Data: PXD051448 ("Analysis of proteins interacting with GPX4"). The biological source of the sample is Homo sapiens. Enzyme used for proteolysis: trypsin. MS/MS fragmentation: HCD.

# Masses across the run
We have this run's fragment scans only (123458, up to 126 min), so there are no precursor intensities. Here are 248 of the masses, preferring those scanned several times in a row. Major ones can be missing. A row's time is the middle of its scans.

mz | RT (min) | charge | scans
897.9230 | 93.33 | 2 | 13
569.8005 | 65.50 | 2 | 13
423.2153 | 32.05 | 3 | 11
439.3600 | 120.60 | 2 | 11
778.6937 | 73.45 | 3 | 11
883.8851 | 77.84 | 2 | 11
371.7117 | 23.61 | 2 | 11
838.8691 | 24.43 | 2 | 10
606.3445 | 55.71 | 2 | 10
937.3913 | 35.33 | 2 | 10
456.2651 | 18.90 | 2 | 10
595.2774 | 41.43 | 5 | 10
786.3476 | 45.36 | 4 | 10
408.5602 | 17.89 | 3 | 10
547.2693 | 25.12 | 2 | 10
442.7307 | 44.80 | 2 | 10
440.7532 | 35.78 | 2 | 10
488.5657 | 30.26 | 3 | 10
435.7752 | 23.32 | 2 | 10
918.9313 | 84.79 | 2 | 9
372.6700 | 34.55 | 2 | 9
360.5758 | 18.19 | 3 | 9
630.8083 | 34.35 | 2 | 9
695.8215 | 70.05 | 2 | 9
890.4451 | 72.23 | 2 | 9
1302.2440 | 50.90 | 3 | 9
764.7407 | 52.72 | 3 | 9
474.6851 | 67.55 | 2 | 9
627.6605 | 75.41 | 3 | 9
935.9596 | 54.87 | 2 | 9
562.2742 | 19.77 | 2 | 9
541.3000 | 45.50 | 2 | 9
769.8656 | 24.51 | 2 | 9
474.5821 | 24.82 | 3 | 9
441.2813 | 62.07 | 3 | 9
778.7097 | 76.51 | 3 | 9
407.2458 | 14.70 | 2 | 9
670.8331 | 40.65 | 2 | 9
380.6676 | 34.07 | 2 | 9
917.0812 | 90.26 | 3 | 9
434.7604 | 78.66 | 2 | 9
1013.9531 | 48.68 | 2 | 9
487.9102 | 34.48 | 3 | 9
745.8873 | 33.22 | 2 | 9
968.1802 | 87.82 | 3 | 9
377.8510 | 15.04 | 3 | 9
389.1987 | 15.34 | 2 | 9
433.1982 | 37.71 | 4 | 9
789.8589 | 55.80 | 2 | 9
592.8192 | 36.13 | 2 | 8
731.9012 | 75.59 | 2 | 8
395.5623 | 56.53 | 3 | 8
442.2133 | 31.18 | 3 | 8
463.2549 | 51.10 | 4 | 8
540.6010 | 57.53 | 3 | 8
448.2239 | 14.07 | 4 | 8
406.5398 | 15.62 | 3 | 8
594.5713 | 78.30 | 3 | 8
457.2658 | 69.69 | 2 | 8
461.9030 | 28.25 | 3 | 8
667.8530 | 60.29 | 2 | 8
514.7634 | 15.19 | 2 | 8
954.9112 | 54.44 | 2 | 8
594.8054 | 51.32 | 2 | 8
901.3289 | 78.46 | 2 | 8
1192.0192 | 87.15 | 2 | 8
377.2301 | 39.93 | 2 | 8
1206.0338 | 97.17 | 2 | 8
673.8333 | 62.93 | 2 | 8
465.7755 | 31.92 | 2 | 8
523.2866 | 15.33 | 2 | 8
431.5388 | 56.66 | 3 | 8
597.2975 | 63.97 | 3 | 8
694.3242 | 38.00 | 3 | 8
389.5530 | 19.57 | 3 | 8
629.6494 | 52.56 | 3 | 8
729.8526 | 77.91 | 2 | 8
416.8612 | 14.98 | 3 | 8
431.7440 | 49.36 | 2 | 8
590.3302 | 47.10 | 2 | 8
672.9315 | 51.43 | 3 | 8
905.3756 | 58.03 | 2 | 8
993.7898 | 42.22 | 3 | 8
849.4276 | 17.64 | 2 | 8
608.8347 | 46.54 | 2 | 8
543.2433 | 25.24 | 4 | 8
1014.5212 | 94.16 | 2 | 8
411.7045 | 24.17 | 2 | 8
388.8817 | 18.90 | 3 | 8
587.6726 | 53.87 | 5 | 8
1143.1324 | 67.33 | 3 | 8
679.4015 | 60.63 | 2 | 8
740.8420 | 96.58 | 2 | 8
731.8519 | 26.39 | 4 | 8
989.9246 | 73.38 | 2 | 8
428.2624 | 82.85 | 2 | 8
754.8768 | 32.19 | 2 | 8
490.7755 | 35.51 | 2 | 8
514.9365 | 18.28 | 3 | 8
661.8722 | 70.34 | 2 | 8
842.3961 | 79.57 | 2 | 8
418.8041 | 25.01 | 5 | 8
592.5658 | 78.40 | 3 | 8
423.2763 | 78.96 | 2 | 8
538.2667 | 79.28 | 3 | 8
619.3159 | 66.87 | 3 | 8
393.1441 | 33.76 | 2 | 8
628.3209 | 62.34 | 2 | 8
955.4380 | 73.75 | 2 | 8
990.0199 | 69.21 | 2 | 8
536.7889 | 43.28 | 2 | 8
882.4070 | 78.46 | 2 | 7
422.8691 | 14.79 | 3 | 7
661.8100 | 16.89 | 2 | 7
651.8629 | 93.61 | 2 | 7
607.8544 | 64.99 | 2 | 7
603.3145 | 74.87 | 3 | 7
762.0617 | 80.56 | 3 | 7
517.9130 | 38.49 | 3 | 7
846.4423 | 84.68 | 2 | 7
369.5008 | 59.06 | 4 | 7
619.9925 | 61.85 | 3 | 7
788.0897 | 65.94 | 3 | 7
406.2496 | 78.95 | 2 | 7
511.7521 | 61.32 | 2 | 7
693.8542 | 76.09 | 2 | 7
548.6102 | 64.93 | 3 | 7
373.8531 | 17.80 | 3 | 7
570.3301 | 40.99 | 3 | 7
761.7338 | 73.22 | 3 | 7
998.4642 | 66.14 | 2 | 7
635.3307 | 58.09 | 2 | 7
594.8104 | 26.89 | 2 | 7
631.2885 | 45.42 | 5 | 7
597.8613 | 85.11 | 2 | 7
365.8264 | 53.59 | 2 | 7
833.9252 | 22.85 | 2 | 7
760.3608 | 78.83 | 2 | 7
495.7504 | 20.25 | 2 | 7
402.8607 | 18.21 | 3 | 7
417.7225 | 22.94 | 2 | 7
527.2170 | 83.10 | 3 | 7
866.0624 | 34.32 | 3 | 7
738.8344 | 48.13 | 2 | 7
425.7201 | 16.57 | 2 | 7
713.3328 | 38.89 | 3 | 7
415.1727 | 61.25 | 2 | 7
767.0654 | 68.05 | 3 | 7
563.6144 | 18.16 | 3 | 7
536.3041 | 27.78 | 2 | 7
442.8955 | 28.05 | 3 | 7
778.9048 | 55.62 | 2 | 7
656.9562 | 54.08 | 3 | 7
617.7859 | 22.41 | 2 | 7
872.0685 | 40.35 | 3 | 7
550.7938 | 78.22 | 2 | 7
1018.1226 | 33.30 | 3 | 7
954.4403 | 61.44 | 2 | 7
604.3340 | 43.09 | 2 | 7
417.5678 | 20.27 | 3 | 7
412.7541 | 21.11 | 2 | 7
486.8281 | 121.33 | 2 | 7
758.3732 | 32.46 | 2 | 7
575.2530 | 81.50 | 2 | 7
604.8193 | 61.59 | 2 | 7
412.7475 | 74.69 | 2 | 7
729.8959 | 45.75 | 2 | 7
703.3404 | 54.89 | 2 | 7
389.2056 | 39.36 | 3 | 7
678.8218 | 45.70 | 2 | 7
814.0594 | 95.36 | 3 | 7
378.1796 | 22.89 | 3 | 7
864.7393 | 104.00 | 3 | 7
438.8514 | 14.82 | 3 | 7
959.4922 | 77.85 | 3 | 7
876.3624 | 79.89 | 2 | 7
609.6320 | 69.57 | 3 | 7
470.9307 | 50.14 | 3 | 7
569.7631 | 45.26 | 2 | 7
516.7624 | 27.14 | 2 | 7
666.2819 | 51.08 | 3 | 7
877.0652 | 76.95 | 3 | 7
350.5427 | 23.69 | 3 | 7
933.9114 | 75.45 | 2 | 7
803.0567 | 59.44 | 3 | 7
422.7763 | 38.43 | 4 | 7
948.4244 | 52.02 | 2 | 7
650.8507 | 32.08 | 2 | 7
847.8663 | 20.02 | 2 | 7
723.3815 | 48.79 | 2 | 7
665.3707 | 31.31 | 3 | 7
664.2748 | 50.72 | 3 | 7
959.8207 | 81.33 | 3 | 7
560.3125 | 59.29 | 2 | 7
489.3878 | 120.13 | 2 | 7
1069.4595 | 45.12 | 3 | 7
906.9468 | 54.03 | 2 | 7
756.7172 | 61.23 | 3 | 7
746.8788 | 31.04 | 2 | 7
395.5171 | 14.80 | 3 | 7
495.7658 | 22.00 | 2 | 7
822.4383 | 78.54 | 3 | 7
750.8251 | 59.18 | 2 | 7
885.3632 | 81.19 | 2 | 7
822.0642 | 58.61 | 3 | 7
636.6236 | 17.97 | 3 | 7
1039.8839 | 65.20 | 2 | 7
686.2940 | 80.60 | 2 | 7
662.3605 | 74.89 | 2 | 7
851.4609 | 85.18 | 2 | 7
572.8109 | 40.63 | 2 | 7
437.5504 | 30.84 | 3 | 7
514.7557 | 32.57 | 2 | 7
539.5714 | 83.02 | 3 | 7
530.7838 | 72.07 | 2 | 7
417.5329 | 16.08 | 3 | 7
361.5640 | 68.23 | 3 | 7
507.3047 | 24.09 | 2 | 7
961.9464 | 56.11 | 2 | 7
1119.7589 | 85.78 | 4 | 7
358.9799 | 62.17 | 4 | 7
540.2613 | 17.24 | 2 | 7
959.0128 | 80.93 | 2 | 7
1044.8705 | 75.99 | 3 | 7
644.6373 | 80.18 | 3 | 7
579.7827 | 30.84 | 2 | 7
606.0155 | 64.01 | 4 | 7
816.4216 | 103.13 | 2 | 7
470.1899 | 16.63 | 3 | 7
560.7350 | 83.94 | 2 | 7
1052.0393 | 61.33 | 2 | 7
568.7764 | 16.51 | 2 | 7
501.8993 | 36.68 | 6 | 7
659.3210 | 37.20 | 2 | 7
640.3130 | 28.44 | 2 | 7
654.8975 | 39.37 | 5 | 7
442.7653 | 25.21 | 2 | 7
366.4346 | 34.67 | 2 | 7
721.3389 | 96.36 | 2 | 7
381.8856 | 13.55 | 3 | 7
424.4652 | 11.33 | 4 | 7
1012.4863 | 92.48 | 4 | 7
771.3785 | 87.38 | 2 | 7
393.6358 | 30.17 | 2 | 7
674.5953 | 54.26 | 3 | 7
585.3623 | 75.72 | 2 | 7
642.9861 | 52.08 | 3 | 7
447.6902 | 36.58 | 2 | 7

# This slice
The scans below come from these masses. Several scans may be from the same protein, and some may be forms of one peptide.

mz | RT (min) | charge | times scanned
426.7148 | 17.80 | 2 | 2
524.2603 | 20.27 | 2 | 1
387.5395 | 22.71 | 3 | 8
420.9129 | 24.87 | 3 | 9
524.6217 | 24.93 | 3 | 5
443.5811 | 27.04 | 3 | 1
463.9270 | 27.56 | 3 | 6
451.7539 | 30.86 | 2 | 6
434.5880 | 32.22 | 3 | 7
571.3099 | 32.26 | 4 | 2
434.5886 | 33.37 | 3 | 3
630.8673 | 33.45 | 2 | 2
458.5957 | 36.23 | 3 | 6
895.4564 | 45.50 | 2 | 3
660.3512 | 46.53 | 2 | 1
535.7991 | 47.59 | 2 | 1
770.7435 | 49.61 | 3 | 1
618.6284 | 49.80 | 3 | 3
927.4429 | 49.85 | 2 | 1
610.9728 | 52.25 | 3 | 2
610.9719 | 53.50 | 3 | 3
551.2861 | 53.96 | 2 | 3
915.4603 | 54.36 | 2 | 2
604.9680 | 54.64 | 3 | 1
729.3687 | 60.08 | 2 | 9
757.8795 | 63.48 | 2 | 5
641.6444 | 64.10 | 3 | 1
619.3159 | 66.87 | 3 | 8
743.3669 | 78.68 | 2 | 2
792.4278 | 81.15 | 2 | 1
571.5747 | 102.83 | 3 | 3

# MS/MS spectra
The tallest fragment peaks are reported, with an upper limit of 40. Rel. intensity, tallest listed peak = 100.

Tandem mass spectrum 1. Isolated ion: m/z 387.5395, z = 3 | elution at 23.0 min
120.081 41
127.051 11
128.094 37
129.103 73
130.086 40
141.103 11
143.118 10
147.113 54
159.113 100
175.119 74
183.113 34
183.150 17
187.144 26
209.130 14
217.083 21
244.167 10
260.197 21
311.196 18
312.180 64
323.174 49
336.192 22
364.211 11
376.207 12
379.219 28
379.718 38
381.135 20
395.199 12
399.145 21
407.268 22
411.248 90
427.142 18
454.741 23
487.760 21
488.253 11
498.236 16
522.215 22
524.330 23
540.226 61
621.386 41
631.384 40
Best hit: YAMRDLVHR
Certainty: 0.98
Source protein: Catenin delta-2 (CTNND2, Q9UQB3)
Assigned peaks: 175.12 = y1, 312.18 = y2, 411.25 = y3, 524.33 = y4, 454.74 = y7-H2O^2

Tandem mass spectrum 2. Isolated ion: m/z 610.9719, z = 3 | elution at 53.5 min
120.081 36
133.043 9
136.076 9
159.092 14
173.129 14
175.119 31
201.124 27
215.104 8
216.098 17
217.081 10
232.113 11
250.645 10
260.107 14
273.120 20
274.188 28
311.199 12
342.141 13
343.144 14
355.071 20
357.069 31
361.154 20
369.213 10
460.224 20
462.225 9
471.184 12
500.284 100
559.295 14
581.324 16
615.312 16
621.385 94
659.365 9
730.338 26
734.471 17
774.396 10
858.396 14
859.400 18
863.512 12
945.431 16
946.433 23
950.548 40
Best hit: VTC(cam)VVVDISQN(deam)DPEVR
Certainty: 0.98
Assigned peaks: 175.12 = y1, 274.19 = y2, 500.28 = y4, 250.65 = y4^2, 615.31 = y5, 730.34 = y6, 858.40 = y7, 945.43 = y8, 201.12 = b2, 361.15 = b3, 460.22 = b4, 559.30 = b5, 343.14 = b3-H2O, 173.13 = a2, 215.10 = int VD, 216.10 = int SQ, 232.11 = int C(cam)V-CO, 260.11 = int C(cam)V, 133.04 = imm(C(cam))

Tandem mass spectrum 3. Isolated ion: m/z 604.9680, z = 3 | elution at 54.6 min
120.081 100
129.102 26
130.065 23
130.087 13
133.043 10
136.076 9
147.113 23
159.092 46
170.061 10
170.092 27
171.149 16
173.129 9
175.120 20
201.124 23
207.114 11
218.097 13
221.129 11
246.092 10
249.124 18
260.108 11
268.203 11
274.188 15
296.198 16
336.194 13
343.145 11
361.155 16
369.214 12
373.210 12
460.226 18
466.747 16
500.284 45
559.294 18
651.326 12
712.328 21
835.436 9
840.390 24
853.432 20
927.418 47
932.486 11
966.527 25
Relative to scan 2, the neutral mass is about 18.01 Da lighter. Recurring here: that scan's b2, b3, b4, b5, y1, y2 and y4. Shifted by that mass: scan 2's y6 to 712.33, y7 to 840.39, y8 to 927.42.
Best hit: VTC(cam)VVVDISQN(-nh3)DPEVR
Certainty: 0.70
Assigned peaks: 175.12 = y1, 274.19 = y2, 500.28 = y4, 712.33 = y6, 840.39 = y7, 927.42 = y8, 201.12 = b2, 361.16 = b3, 460.23 = b4, 559.29 = b5, 343.15 = b3-H2O, 173.13 = a2, 133.04 = imm(C(cam))

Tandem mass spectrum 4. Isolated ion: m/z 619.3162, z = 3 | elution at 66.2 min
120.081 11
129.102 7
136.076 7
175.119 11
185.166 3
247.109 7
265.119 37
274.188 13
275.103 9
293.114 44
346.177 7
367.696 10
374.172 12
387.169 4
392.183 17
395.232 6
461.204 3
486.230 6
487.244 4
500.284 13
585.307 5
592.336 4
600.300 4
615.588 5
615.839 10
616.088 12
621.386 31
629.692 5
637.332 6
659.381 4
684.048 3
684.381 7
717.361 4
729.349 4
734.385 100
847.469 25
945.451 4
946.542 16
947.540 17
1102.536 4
Best hit: (+26)-VTC(cam)VVVDISQNDPEVR
Certainty: 0.40
Assigned peaks: 175.12 = y1, 274.19 = y2, 500.28 = y4, 729.35 = y6, 387.17 = b3, 486.23 = b4, 585.31 = b5, 684.38 = b6

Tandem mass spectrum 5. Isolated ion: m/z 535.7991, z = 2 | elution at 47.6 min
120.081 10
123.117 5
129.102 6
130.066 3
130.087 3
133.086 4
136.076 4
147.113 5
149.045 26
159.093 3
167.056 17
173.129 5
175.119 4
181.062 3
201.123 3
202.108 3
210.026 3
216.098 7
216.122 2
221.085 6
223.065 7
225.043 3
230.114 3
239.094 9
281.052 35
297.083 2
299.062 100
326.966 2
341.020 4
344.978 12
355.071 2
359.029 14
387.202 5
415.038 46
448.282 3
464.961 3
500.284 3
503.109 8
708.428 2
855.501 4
Best hit: SQFFITTVK
Certainty: 0.70
Source protein: Peptidyl-prolyl cis-trans isomerase B (PPIB, P23284), if the peptide is right
Assigned peaks: 147.11 = y1, 448.28 = y4, 708.43 = y6, 855.50 = y7, 216.10 = b2, 129.10 = y1-H2O, 130.09 = y1-NH3, 120.08 = imm(F)

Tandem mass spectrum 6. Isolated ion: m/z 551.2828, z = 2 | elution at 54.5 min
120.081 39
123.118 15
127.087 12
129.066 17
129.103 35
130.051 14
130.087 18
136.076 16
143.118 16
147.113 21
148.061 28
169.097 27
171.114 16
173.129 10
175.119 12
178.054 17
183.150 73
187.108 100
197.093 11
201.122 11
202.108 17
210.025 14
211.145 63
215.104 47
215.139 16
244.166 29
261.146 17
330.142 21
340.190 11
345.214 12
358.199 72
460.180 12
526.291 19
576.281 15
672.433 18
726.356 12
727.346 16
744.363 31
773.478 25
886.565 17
Best hit: VNSGAFPAPIE
Certainty: 0.80
Assigned peaks: 148.06 = y1, 261.15 = y2, 358.20 = y3, 526.29 = y5, 576.28 = b6, 744.36 = b8, 130.05 = y1-H2O, 340.19 = y3-H2O, 197.09 = b2-NH3, 726.36 = b8-H2O, 727.35 = b8-NH3, 330.14 = int NSGA, 120.08 = imm(F)

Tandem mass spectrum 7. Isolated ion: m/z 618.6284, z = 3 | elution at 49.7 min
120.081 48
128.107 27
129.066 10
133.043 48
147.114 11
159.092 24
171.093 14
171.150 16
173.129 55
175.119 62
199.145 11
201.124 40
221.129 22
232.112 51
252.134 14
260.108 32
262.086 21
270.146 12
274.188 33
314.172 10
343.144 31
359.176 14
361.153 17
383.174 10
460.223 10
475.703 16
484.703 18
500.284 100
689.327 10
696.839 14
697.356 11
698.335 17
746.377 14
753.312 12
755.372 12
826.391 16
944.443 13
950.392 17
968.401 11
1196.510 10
Compared with scan 2, the neutral mass is about 22.97 Da heavier. Recurring here: that scan's b2, b3, b4, y1, y2 and y4. Moved by the same mass: scan 2's y6 to 753.31, y8 to 968.40.
Best hit: VTC(cam)VVVDISQNDPEVR + an aluminium ion in place of three protons (+23.958 Da) (site open)
Certainty: 0.90
Assigned peaks: 175.12 = y1, 274.19 = y2, 500.28 = y4, 753.31 = y6, 968.40 = y8, 484.70 = y8^2, 1196.51 = y10, 201.12 = b2, 361.15 = b3, 460.22 = b4, 950.39 = y8-H2O, 475.70 = y8-H2O^2, 343.14 = b3-H2O, 755.37 = b7-H2O, 173.13 = a2, 171.15 = int VV-CO, 199.15 = int VV, 232.11 = int C(cam)V-CO, 260.11 = int C(cam)V, 262.09 = int TC(cam), 314.17 = int VVD, 359.18 = int C(cam)VV, 133.04 = imm(C(cam))

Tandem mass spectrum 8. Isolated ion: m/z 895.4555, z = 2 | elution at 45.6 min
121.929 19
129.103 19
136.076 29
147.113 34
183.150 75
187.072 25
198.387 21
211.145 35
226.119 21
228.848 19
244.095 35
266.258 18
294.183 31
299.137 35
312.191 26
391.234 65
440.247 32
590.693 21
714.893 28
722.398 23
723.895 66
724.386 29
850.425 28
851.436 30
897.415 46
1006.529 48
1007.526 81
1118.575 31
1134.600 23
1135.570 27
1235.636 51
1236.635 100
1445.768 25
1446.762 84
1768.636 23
Best hit: ADGTPITQGVETTQPFK
Certainty: 0.99
Assigned peaks: 147.11 = y1, 294.18 = y2, 391.23 = y3, 850.43 = y7, 1006.53 = y9, 1134.60 = y10, 1235.64 = y11, 1445.77 = y13, 187.07 = b2, 244.10 = b3, 129.10 = y1-H2O, 851.44 = y16-NH3^2, 312.19 = int TPI

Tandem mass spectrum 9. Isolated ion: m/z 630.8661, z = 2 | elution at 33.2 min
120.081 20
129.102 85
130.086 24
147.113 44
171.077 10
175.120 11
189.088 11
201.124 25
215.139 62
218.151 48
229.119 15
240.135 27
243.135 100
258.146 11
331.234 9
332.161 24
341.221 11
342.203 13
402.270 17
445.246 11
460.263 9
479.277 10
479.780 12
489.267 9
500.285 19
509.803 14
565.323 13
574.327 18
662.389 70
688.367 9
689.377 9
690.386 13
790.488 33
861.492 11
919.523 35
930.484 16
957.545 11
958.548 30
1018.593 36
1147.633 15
Best hit: IEVEKP(ox)FAIAK
Certainty: 0.75
Source protein: Peptidyl-prolyl cis-trans isomerase B (PPIB, P23284), if the peptide is right
Assigned peaks: 147.11 = y1, 218.15 = y2, 331.23 = y3, 402.27 = y4, 662.39 = y6, 790.49 = y7, 919.52 = y8, 460.26 = y8^2, 1018.59 = y9, 509.80 = y9^2, 1147.63 = y10, 574.33 = y10^2, 243.14 = b2, 342.20 = b3, 930.48 = b8, 129.10 = y1-H2O, 130.09 = y1-NH3, 201.12 = y2-NH3, 565.32 = y10-H2O^2, 215.14 = a2, 229.12 = int EV, 240.14 = int EK-H2O, 258.15 = int EK, 332.16 = int P(ox)FA, 445.25 = int P(ox)FAI, 120.08 = imm(F)

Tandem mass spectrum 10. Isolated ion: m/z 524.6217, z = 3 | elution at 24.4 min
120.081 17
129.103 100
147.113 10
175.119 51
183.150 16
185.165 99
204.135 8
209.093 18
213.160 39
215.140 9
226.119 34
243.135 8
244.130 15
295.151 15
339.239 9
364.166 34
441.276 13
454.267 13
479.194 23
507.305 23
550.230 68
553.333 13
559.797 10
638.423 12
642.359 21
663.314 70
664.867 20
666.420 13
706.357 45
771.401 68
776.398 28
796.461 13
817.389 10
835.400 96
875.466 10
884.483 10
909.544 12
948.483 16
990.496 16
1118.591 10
Best hit: DKPLKDVIIADC(cam)GK
Certainty: 0.99
Source protein: Peptidyl-prolyl cis-trans isomerase B (PPIB, P23284)
Assigned peaks: 147.11 = y1, 204.14 = y2, 364.17 = y3, 479.19 = y4, 550.23 = y5, 663.31 = y6, 776.40 = y7, 875.47 = y8, 990.50 = y9, 1118.59 = y10, 559.80 = y10^2, 664.87 = y12^2, 244.13 = b2, 454.27 = b4, 796.46 = b7, 909.54 = b8, 129.10 = y1-H2O, 226.12 = b2-H2O, 339.24 = int KPL, 553.33 = int PLKDV, 666.42 = int PLKDVI

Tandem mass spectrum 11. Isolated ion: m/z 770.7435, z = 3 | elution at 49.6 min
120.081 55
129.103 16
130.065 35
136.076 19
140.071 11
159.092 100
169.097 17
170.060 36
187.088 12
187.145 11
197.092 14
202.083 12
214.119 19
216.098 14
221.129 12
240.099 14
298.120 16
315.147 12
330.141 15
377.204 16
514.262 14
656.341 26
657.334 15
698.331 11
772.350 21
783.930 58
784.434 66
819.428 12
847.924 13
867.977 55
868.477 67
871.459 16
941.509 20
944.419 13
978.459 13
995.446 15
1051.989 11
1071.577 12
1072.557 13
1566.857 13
Best hit: VNSGAFPAPIEK(fo)SISKPEGTPR
Certainty: 0.35
Assigned peaks: 656.34 = y6, 784.43 = y7, 871.46 = y8, 1071.58 = y10, 1566.86 = y14, 783.93 = y14^2, 867.98 = y16^2, 941.51 = y17^2, 214.12 = b2, 197.09 = b2-NH3, 819.43 = b16-NH3^2, 216.10 = int SGA, 330.14 = int NSGA, 120.08 = imm(F), 868.48 = y16^2 13C

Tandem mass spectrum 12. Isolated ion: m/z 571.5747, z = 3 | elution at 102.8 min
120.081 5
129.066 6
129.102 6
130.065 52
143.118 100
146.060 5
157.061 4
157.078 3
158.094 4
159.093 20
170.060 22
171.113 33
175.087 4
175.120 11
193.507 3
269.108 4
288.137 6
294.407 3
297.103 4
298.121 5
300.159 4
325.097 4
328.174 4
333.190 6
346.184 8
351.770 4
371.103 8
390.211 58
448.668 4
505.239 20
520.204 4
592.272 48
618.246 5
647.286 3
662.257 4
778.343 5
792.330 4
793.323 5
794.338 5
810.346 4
Best hit: EEEEVGFDWSDRNT
Certainty: 0.65
Source protein: Plectin (PLEC, Q15149), if the peptide is right
Assigned peaks: 390.21 = y3, 505.24 = y4, 592.27 = y5, 778.34 = y6, 792.33 = y13^2, 120.08 = imm(F), 159.09 = imm(W)

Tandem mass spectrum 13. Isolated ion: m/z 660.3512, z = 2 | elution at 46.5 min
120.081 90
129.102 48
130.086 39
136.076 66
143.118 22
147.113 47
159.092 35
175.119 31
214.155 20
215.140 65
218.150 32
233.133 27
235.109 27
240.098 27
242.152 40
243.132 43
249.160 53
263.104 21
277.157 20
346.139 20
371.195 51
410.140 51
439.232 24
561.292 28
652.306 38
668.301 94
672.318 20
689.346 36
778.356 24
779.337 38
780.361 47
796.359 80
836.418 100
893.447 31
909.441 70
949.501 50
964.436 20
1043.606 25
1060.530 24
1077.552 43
Best hit: LEQLFQDEVAK
Certainty: 0.90
Source protein: Plectin (PLEC, Q15149)
Assigned peaks: 147.11 = y1, 218.15 = y2, 561.29 = y5, 689.35 = y6, 836.42 = y7, 949.50 = y8, 1077.55 = y9, 243.13 = b2, 371.20 = b3, 129.10 = y1-H2O, 130.09 = y1-NH3, 672.32 = y6-NH3, 1060.53 = y9-NH3, 215.14 = a2, 214.16 = int QL-CO, 242.15 = int QL, 120.08 = imm(F)

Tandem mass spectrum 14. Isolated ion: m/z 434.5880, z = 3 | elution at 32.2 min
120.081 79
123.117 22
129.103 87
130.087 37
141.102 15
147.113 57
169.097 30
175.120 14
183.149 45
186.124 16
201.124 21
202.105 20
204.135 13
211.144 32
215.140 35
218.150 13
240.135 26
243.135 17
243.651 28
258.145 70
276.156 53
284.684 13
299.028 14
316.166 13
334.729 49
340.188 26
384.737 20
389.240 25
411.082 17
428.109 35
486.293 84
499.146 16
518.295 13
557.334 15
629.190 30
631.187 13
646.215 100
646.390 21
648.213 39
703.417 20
Best hit: (cam)-IEVEKPFAIAK
Certainty: 0.15
Also possible: IEVEK(cam)PFAIAK - 0.10; IEVE(cam)KPFAIAK - 0.10
The doubt is over which residue is modified.
Source protein: Peptidyl-prolyl cis-trans isomerase B (PPIB, P23284), if the peptide is right
Assigned peaks (top candidate): 147.11 = y1, 218.15 = y2, 646.39 = y6, 129.10 = y1-H2O, 130.09 = y1-NH3, 201.12 = y2-NH3, 120.08 = imm(F)

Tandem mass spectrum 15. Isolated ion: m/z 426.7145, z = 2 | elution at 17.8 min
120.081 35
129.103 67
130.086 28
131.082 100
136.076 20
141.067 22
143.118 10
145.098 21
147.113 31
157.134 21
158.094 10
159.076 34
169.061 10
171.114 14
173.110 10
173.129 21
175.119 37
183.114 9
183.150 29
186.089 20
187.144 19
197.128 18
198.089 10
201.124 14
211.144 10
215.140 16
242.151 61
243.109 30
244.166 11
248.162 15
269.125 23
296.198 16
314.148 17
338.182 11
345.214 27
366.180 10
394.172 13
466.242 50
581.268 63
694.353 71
Best hit: SALDQYR
Certainty: 0.99
Source protein: Plectin (PLEC, Q15149)
Assigned peaks: 175.12 = y1, 338.18 = y2, 466.24 = y3, 581.27 = y4, 694.35 = y5, 159.08 = b2, 158.09 = y1-NH3, 141.07 = b2-H2O, 131.08 = a2, 244.17 = a3, 136.08 = imm(Y)

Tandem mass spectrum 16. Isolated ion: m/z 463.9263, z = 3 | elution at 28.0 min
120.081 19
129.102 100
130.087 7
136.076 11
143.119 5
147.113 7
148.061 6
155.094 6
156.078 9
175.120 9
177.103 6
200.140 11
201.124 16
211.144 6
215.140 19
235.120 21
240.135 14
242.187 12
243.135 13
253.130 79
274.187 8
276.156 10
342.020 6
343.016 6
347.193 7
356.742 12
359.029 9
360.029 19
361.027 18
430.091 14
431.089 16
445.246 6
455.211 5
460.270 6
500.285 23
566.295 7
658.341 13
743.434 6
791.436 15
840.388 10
Best hit: IEVEKP(ox)FAIAKE
Certainty: 0.70
Source protein: Peptidyl-prolyl cis-trans isomerase B (PPIB, P23284), if the peptide is right
Assigned peaks: 148.06 = y1, 276.16 = y2, 347.19 = y3, 791.44 = y7, 243.14 = b2, 215.14 = a2, 120.08 = imm(F)

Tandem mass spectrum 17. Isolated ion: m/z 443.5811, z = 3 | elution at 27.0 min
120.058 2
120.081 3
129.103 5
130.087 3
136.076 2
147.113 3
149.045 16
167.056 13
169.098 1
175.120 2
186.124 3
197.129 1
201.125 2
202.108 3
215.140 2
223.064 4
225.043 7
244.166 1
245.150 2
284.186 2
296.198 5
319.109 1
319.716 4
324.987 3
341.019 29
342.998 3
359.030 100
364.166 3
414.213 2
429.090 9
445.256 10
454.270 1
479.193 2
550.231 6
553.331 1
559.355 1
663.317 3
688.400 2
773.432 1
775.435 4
Compared with scan 10, this peptide measures about 243.12 Da lighter. The peaks in common include scan 10's y1, y3, y4, y5 and y6. Moved by the same mass: scan 10's b7 to 553.33 (b5 here).
Best hit: PLKDVIIADC(cam)GK
Certainty: 0.90
Source protein: Peptidyl-prolyl cis-trans isomerase B (PPIB, P23284)
Assigned peaks: 147.11 = y1, 364.17 = y3, 479.19 = y4, 550.23 = y5, 663.32 = y6, 454.27 = b4, 553.33 = b5, 129.10 = y1-H2O, 130.09 = y1-NH3, 186.12 = y2-H2O

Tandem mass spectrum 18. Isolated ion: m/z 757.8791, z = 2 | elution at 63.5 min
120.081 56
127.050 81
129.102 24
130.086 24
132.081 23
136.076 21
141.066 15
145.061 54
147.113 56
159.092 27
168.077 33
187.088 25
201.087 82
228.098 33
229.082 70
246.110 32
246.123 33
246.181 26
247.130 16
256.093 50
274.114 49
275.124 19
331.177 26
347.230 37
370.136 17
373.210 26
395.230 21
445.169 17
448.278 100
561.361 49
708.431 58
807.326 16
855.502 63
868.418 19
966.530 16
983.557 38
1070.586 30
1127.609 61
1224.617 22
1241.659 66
Best hit: (cam)-DTNGSQFFITTVK
Certainty: 0.55
Also possible: D(cam)TNGSQFFITTVK - 0.15
The doubt is over which residue is modified.
Source protein: Peptidyl-prolyl cis-trans isomerase B (PPIB, P23284), if the peptide is right
Assigned peaks (top candidate): 147.11 = y1, 246.18 = y2, 347.23 = y3, 448.28 = y4, 561.36 = y5, 708.43 = y6, 855.50 = y7, 983.56 = y8, 1070.59 = y9, 1127.61 = y10, 1241.66 = y11, 445.17 = b4, 807.33 = b7, 129.10 = y1-H2O, 130.09 = y1-NH3, 966.53 = y8-NH3, 1224.62 = y11-NH3, 256.09 = b2-H2O, 370.14 = b3-H2O, 145.06 = a1, 246.11 = a2, 120.08 = imm(F)

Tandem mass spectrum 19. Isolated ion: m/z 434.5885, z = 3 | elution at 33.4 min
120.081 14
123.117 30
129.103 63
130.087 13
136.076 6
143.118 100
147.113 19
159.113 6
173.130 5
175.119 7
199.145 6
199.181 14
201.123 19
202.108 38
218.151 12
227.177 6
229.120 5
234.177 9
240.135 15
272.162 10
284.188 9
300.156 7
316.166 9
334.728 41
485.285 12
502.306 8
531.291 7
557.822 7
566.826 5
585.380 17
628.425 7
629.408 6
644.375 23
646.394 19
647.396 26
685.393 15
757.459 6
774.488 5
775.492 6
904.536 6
Best hit: (cam)-IEVEKPFAIAK
Certainty: 0.65
Also possible: IE(cam)VEKPFAIAK - 0.05
The doubt is over which residue is modified.
Source protein: Peptidyl-prolyl cis-trans isomerase B (PPIB, P23284), if the peptide is right
Assigned peaks (top candidate): 147.11 = y1, 218.15 = y2, 646.39 = y6, 774.49 = y7, 300.16 = b2, 129.10 = y1-H2O, 130.09 = y1-NH3, 201.12 = y2-NH3, 757.46 = y7-NH3, 143.12 = a1, 272.16 = a2, 316.17 = int PFA, 120.08 = imm(F)

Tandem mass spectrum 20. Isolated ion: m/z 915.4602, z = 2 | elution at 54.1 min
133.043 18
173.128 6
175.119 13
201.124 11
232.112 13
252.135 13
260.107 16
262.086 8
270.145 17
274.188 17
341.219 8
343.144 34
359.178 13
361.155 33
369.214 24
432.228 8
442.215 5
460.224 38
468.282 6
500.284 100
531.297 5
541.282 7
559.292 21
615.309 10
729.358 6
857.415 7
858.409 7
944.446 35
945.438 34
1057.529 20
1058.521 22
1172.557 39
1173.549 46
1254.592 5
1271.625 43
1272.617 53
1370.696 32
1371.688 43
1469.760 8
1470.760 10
Against scan 2, this peptide measures about 0.99 Da lighter. Shared peaks include that scan's b2, b3, b4, b5, y1, y2, y4 and y5. Shifted by that mass: that scan's y6 to 729.36, y7 to 857.42, y8 to 944.45.
Best hit: VTC(cam)VVVDISQNDPEVR
Certainty: 0.99
Assigned peaks: 175.12 = y1, 274.19 = y2, 500.28 = y4, 615.31 = y5, 729.36 = y6, 857.42 = y7, 944.45 = y8, 1057.53 = y9, 1172.56 = y10, 1271.63 = y11, 1370.70 = y12, 1469.76 = y13, 201.12 = b2, 361.16 = b3, 460.22 = b4, 559.29 = b5, 1254.59 = y11-NH3, 343.14 = b3-H2O, 442.22 = b4-H2O, 541.28 = b5-H2O, 173.13 = a2, 432.23 = a4, 531.30 = a5, 232.11 = int C(cam)V-CO, 260.11 = int C(cam)V, 262.09 = int TC(cam), 359.18 = int C(cam)VV, 133.04 = imm(C(cam)), 1272.62 = y11 13C, 1371.69 = y12 13C, 1470.76 = y13 13C

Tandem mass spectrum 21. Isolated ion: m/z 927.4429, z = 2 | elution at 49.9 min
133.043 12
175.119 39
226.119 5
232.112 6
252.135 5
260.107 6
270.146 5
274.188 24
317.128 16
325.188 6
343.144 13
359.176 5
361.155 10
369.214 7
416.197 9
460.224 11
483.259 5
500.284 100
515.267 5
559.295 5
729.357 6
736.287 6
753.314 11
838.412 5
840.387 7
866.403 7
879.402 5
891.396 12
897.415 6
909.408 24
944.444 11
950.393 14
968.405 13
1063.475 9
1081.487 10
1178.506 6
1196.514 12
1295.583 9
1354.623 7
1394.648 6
Same neutral mass as scan 7, in a different charge state and at about the same time. The peaks in common include scan 7's b3, b4, y1, y2, y4, y6, y8 and y10.
Best hit: VTC(cam)VVVDISQNDPEVR + an aluminium ion in place of three protons (+23.958 Da) (site open)
Certainty: 0.90
Assigned peaks: 175.12 = y1, 274.19 = y2, 500.28 = y4, 753.31 = y6, 968.41 = y8, 1081.49 = y9, 1196.51 = y10, 1295.58 = y11, 1394.65 = y12, 361.16 = b3, 460.22 = b4, 559.30 = b5, 483.26 = y4-NH3, 736.29 = y6-NH3, 950.39 = y8-H2O, 1063.48 = y9-H2O, 1178.51 = y10-H2O, 343.14 = b3-H2O, 232.11 = int C(cam)V-CO, 260.11 = int C(cam)V, 359.18 = int C(cam)VV, 133.04 = imm(C(cam))

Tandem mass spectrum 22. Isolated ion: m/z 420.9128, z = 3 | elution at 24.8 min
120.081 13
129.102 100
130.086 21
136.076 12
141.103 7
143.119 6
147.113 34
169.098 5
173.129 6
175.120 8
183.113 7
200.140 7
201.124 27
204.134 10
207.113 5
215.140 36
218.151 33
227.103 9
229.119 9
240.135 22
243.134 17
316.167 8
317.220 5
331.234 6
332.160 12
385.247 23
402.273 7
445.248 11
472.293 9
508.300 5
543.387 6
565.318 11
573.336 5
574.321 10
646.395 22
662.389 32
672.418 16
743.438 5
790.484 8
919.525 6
Best hit: IEVEKP(ox)FAIAK
Certainty: 0.75
Source protein: Peptidyl-prolyl cis-trans isomerase B (PPIB, P23284), if the peptide is right
Assigned peaks: 147.11 = y1, 218.15 = y2, 331.23 = y3, 402.27 = y4, 662.39 = y6, 790.48 = y7, 919.53 = y8, 574.32 = y10^2, 243.13 = b2, 129.10 = y1-H2O, 130.09 = y1-NH3, 200.14 = y2-H2O, 201.12 = y2-NH3, 385.25 = y4-NH3, 565.32 = y10-H2O^2, 215.14 = a2, 229.12 = int EV, 332.16 = int P(ox)FA, 445.25 = int P(ox)FAI, 120.08 = imm(F)

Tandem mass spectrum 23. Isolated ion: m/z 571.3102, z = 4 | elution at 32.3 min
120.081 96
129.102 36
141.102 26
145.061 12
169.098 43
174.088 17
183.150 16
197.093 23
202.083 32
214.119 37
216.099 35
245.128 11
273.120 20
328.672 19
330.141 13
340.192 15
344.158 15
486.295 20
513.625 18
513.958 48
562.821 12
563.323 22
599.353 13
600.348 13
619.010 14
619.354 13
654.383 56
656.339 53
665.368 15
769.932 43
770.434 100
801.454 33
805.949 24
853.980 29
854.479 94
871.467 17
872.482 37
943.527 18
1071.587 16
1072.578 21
Best hit: VNSGAFPAPIEKSISKPEGTPR
Certainty: 0.90
Assigned peaks: 656.34 = y6, 328.67 = y6^2, 871.47 = y8, 1071.59 = y10, 600.35 = y11^2, 769.93 = y14^2, 513.63 = y14^3, 853.98 = y16^2, 214.12 = b2, 197.09 = b2-NH3, 216.10 = int SGA, 330.14 = int NSGA, 120.08 = imm(F)

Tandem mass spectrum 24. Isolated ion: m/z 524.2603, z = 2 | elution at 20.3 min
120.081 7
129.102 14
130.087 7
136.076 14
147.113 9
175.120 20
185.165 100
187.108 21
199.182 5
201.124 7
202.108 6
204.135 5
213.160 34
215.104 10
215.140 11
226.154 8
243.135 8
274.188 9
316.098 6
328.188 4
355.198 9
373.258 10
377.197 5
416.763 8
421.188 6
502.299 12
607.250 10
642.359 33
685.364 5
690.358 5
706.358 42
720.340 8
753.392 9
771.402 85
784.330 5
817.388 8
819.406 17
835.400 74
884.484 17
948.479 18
Best hit: DVIIAD(cam)C(cam)GK
Certainty: 0.35
Source protein: Peptidyl-prolyl cis-trans isomerase B (PPIB, P23284), if the peptide is right
Assigned peaks: 147.11 = y1, 204.14 = y2, 607.25 = y5, 720.34 = y6, 215.10 = b2, 328.19 = b3, 129.10 = y1-H2O, 130.09 = y1-NH3, 187.11 = a2

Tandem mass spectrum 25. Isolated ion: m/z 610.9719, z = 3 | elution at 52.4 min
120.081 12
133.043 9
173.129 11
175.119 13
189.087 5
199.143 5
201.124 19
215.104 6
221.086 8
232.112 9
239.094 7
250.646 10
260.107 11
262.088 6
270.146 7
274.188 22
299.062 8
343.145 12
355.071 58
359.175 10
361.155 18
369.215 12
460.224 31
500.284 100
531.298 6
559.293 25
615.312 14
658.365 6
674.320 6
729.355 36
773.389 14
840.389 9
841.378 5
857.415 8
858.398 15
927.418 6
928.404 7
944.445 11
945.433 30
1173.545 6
The same precursor as scan 2. A modification may sit on another residue here, which would move the fragments between the two sites. Shared peaks include scan 2's b5, y1, y2, y4, y4^2, y5, y7 and y8.
Best hit: VTC(cam)VVVDISQ(deam)NDPEVR
Certainty: 0.95
Assigned peaks: 175.12 = y1, 274.19 = y2, 500.28 = y4, 250.65 = y4^2, 615.31 = y5, 729.36 = y6, 858.40 = y7, 945.43 = y8, 1173.55 = y10, 201.12 = b2, 361.16 = b3, 460.22 = b4, 559.29 = b5, 658.37 = b6, 773.39 = b7, 840.39 = y7-H2O, 841.38 = y7-NH3, 927.42 = y8-H2O, 928.40 = y8-NH3, 857.42 = y15-H2O^2, 343.15 = b3-H2O, 173.13 = a2, 531.30 = a5, 199.14 = int VV, 215.10 = int VD, 232.11 = int C(cam)V-CO, 260.11 = int C(cam)V, 262.09 = int TC(cam), 359.18 = int C(cam)VV, 133.04 = imm(C(cam))

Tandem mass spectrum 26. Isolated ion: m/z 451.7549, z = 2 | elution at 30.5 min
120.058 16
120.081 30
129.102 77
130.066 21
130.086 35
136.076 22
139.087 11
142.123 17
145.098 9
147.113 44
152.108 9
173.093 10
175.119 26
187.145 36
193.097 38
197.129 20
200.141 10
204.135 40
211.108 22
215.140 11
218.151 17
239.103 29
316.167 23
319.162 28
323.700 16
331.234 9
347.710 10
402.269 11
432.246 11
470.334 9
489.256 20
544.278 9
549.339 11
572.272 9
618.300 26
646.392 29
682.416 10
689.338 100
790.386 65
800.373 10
Best hit: TAQDRLAK
Certainty: 0.55
Assigned peaks: 147.11 = y1, 218.15 = y2, 331.23 = y3, 173.09 = b2, 572.27 = b5, 129.10 = y1-H2O, 130.09 = y1-NH3, 200.14 = y2-H2O, 145.10 = a2

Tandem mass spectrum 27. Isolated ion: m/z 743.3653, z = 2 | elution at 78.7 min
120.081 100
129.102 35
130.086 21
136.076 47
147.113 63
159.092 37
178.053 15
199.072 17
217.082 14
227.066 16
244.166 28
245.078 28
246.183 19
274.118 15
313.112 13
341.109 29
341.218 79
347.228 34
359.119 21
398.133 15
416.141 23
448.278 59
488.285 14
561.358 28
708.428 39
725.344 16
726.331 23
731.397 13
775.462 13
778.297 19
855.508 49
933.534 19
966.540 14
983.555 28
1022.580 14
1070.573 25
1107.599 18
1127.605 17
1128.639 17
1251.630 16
Best hit: (fo)-DTNGSQFFITTVK
Certainty: 0.75
Also possible: DT(fo)NGSQFFITTVK - 0.10
The doubt is over which residue is modified.
Source protein: Peptidyl-prolyl cis-trans isomerase B (PPIB, P23284)
Assigned peaks (top candidate): 147.11 = y1, 246.18 = y2, 347.23 = y3, 448.28 = y4, 561.36 = y5, 708.43 = y6, 855.51 = y7, 983.56 = y8, 1070.57 = y9, 1127.61 = y10, 245.08 = b2, 359.12 = b3, 416.14 = b4, 778.30 = b7, 129.10 = y1-H2O, 130.09 = y1-NH3, 966.54 = y8-NH3, 227.07 = b2-H2O, 341.11 = b3-H2O, 398.13 = b4-H2O, 217.08 = a2, 120.08 = imm(F)

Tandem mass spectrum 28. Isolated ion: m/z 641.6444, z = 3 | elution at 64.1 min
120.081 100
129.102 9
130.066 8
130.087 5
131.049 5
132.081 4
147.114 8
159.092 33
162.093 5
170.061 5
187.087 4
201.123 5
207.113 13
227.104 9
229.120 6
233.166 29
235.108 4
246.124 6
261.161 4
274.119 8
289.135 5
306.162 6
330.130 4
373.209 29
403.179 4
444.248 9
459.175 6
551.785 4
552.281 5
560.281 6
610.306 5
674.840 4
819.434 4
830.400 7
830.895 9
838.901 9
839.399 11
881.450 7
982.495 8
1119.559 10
Best hit: TVIGC(cam)SGFH(cam)GDC(cam)LTLTK
Certainty: 0.20
Also possible: TVIGC(cam)SGFHGD(cam)C(cam)LTLTK - 0.10
The doubt is over which residue is modified.
Source protein: Proteasome subunit beta type-1 (PSMB1, P20618), if the peptide is right
Assigned peaks (top candidate): 147.11 = y1, 201.12 = b2, 129.10 = y1-H2O, 130.09 = y1-NH3, 120.08 = imm(F)

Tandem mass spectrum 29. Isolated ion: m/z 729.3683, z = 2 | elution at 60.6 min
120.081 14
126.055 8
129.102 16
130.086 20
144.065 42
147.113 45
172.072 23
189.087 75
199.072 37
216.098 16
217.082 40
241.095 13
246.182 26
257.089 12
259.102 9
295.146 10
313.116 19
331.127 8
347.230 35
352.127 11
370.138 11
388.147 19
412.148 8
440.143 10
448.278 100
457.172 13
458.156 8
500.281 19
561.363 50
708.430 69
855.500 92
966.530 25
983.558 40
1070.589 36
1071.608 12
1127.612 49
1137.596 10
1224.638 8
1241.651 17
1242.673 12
Best hit: DTNGSQFFITTVK
Certainty: 0.99
Source protein: Peptidyl-prolyl cis-trans isomerase B (PPIB, P23284)
Assigned peaks: 147.11 = y1, 246.18 = y2, 347.23 = y3, 448.28 = y4, 561.36 = y5, 708.43 = y6, 855.50 = y7, 983.56 = y8, 1070.59 = y9, 1127.61 = y10, 1241.65 = y11, 217.08 = b2, 331.13 = b3, 388.15 = b4, 129.10 = y1-H2O, 130.09 = y1-NH3, 966.53 = y8-NH3, 1224.64 = y11-NH3, 199.07 = b2-H2O, 313.12 = b3-H2O, 370.14 = b4-H2O, 457.17 = b5-H2O, 458.16 = b5-NH3, 189.09 = a2, 172.07 = int NG, 216.10 = int TN, 241.10 = int NGS-H2O, 259.10 = int NGS, 295.15 = int FF, 120.08 = imm(F)

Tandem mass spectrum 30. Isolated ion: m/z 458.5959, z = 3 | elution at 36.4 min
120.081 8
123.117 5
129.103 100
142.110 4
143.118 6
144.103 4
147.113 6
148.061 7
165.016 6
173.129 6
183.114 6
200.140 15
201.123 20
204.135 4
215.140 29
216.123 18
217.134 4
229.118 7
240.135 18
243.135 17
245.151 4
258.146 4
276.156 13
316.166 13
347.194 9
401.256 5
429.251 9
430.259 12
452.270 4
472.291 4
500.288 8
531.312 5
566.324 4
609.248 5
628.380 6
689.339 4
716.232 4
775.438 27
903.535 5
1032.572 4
Best hit: IEVEKPFAIAKE
Certainty: 0.99
Source protein: Peptidyl-prolyl cis-trans isomerase B (PPIB, P23284)
Assigned peaks: 148.06 = y1, 276.16 = y2, 347.19 = y3, 531.31 = y5, 775.44 = y7, 903.54 = y8, 452.27 = y8^2, 1032.57 = y9, 566.32 = y10^2, 243.14 = b2, 258.15 = y2-H2O, 215.14 = a2, 316.17 = int PFA, 429.25 = int PFAI, 500.29 = int PFAIA, 628.38 = int PFAIAK, 120.08 = imm(F)

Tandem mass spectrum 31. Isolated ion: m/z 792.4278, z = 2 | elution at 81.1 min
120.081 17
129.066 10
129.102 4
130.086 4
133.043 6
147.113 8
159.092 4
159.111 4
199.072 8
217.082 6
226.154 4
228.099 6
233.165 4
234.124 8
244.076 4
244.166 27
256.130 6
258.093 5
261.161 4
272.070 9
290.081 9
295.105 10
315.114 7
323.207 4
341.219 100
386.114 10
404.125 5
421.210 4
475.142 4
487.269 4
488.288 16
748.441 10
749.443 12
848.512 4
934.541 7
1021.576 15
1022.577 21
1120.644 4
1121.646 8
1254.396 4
Best hit: IYGEPQTVLQNPPK
Certainty: 0.75
Source protein: Myoferlin (MYOF, Q9NZM1), if the peptide is right
Assigned peaks: 147.11 = y1, 244.17 = y2, 341.22 = y3, 1121.65 = y10, 129.10 = y1-H2O, 130.09 = y1-NH3, 226.15 = y2-H2O, 323.21 = y3-H2O

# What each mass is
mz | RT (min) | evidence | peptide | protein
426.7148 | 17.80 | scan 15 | SALDQYR | PLEC
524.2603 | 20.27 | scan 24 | DVIIAD(cam)C(cam)GK (only a guess) | PPIB, if the peptide is right
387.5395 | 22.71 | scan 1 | YAMRDLVHR | CTNND2
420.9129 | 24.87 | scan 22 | IEVEKP(ox)FAIAK (uncertain) | PPIB, if the peptide is right
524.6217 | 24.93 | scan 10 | DKPLKDVIIADC(cam)GK | PPIB
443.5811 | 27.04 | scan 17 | PLKDVIIADC(cam)GK | PPIB
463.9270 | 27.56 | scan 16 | IEVEKP(ox)FAIAKE (uncertain) | PPIB, if the peptide is right
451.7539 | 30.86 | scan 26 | TAQDRLAK (uncertain) | -
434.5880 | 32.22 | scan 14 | (cam)-IEVEKPFAIAK (only a guess) | PPIB, if the peptide is right
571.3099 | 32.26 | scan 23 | VNSGAFPAPIEKSISKPEGTPR | -
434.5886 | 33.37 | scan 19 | (cam)-IEVEKPFAIAK (uncertain) | PPIB, if the peptide is right
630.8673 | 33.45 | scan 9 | IEVEKP(ox)FAIAK (uncertain) | PPIB, if the peptide is right
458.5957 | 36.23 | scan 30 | IEVEKPFAIAKE | PPIB
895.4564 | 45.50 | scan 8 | ADGTPITQGVETTQPFK | -
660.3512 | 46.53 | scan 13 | LEQLFQDEVAK | PLEC
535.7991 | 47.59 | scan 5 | SQFFITTVK (uncertain) | PPIB, if the peptide is right
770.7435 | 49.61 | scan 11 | VNSGAFPAPIEK(fo)SISKPEGTPR (only a guess) | -
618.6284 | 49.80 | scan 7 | VTC(cam)VVVDISQNDPEVR and an aluminium ion in place of three protons (+23.958 Da), position not fixed by the fragments | -
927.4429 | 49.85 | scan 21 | VTC(cam)VVVDISQNDPEVR with an aluminium ion in place of three protons (+23.958 Da) (unlocalised) | -
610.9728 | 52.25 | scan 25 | VTC(cam)VVVDISQ(deam)NDPEVR | -
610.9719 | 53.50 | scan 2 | VTC(cam)VVVDISQN(deam)DPEVR | -
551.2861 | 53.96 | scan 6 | VNSGAFPAPIE (uncertain) | -
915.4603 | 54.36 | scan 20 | VTC(cam)VVVDISQNDPEVR | -
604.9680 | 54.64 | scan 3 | VTC(cam)VVVDISQN(-nh3)DPEVR (uncertain) | -
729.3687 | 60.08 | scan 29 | DTNGSQFFITTVK | PPIB
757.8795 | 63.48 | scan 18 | (cam)-DTNGSQFFITTVK (uncertain) | PPIB, if the peptide is right
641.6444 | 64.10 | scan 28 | TVIGC(cam)SGFH(cam)GDC(cam)LTLTK (only a guess) | PSMB1, if the peptide is right
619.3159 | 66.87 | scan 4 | (+26)-VTC(cam)VVVDISQNDPEVR (only a guess) | -
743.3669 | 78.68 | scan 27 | (fo)-DTNGSQFFITTVK (site uncertain) | PPIB
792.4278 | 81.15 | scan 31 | IYGEPQTVLQNPPK (uncertain) | MYOF, if the peptide is right
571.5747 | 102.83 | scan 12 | EEEEVGFDWSDRNT (uncertain) | PLEC, if the peptide is right

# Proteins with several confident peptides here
- Scans 10, 17, 27, 29 and 30: 4 peptides of Peptidyl-prolyl cis-trans isomerase B (PPIB, P23284). These scans cover residues 146-158 and 191-216 of its 216 residues. Scans 5, 9, 14, 16, 18, 19, 22 and 24 may belong here too.
- Scans 13 and 15: 2 peptides of Plectin (PLEC, Q15149). These scans cover residues 2653-2663 and 4354-4360 of its 4684 residues. Scan 12 may belong here too.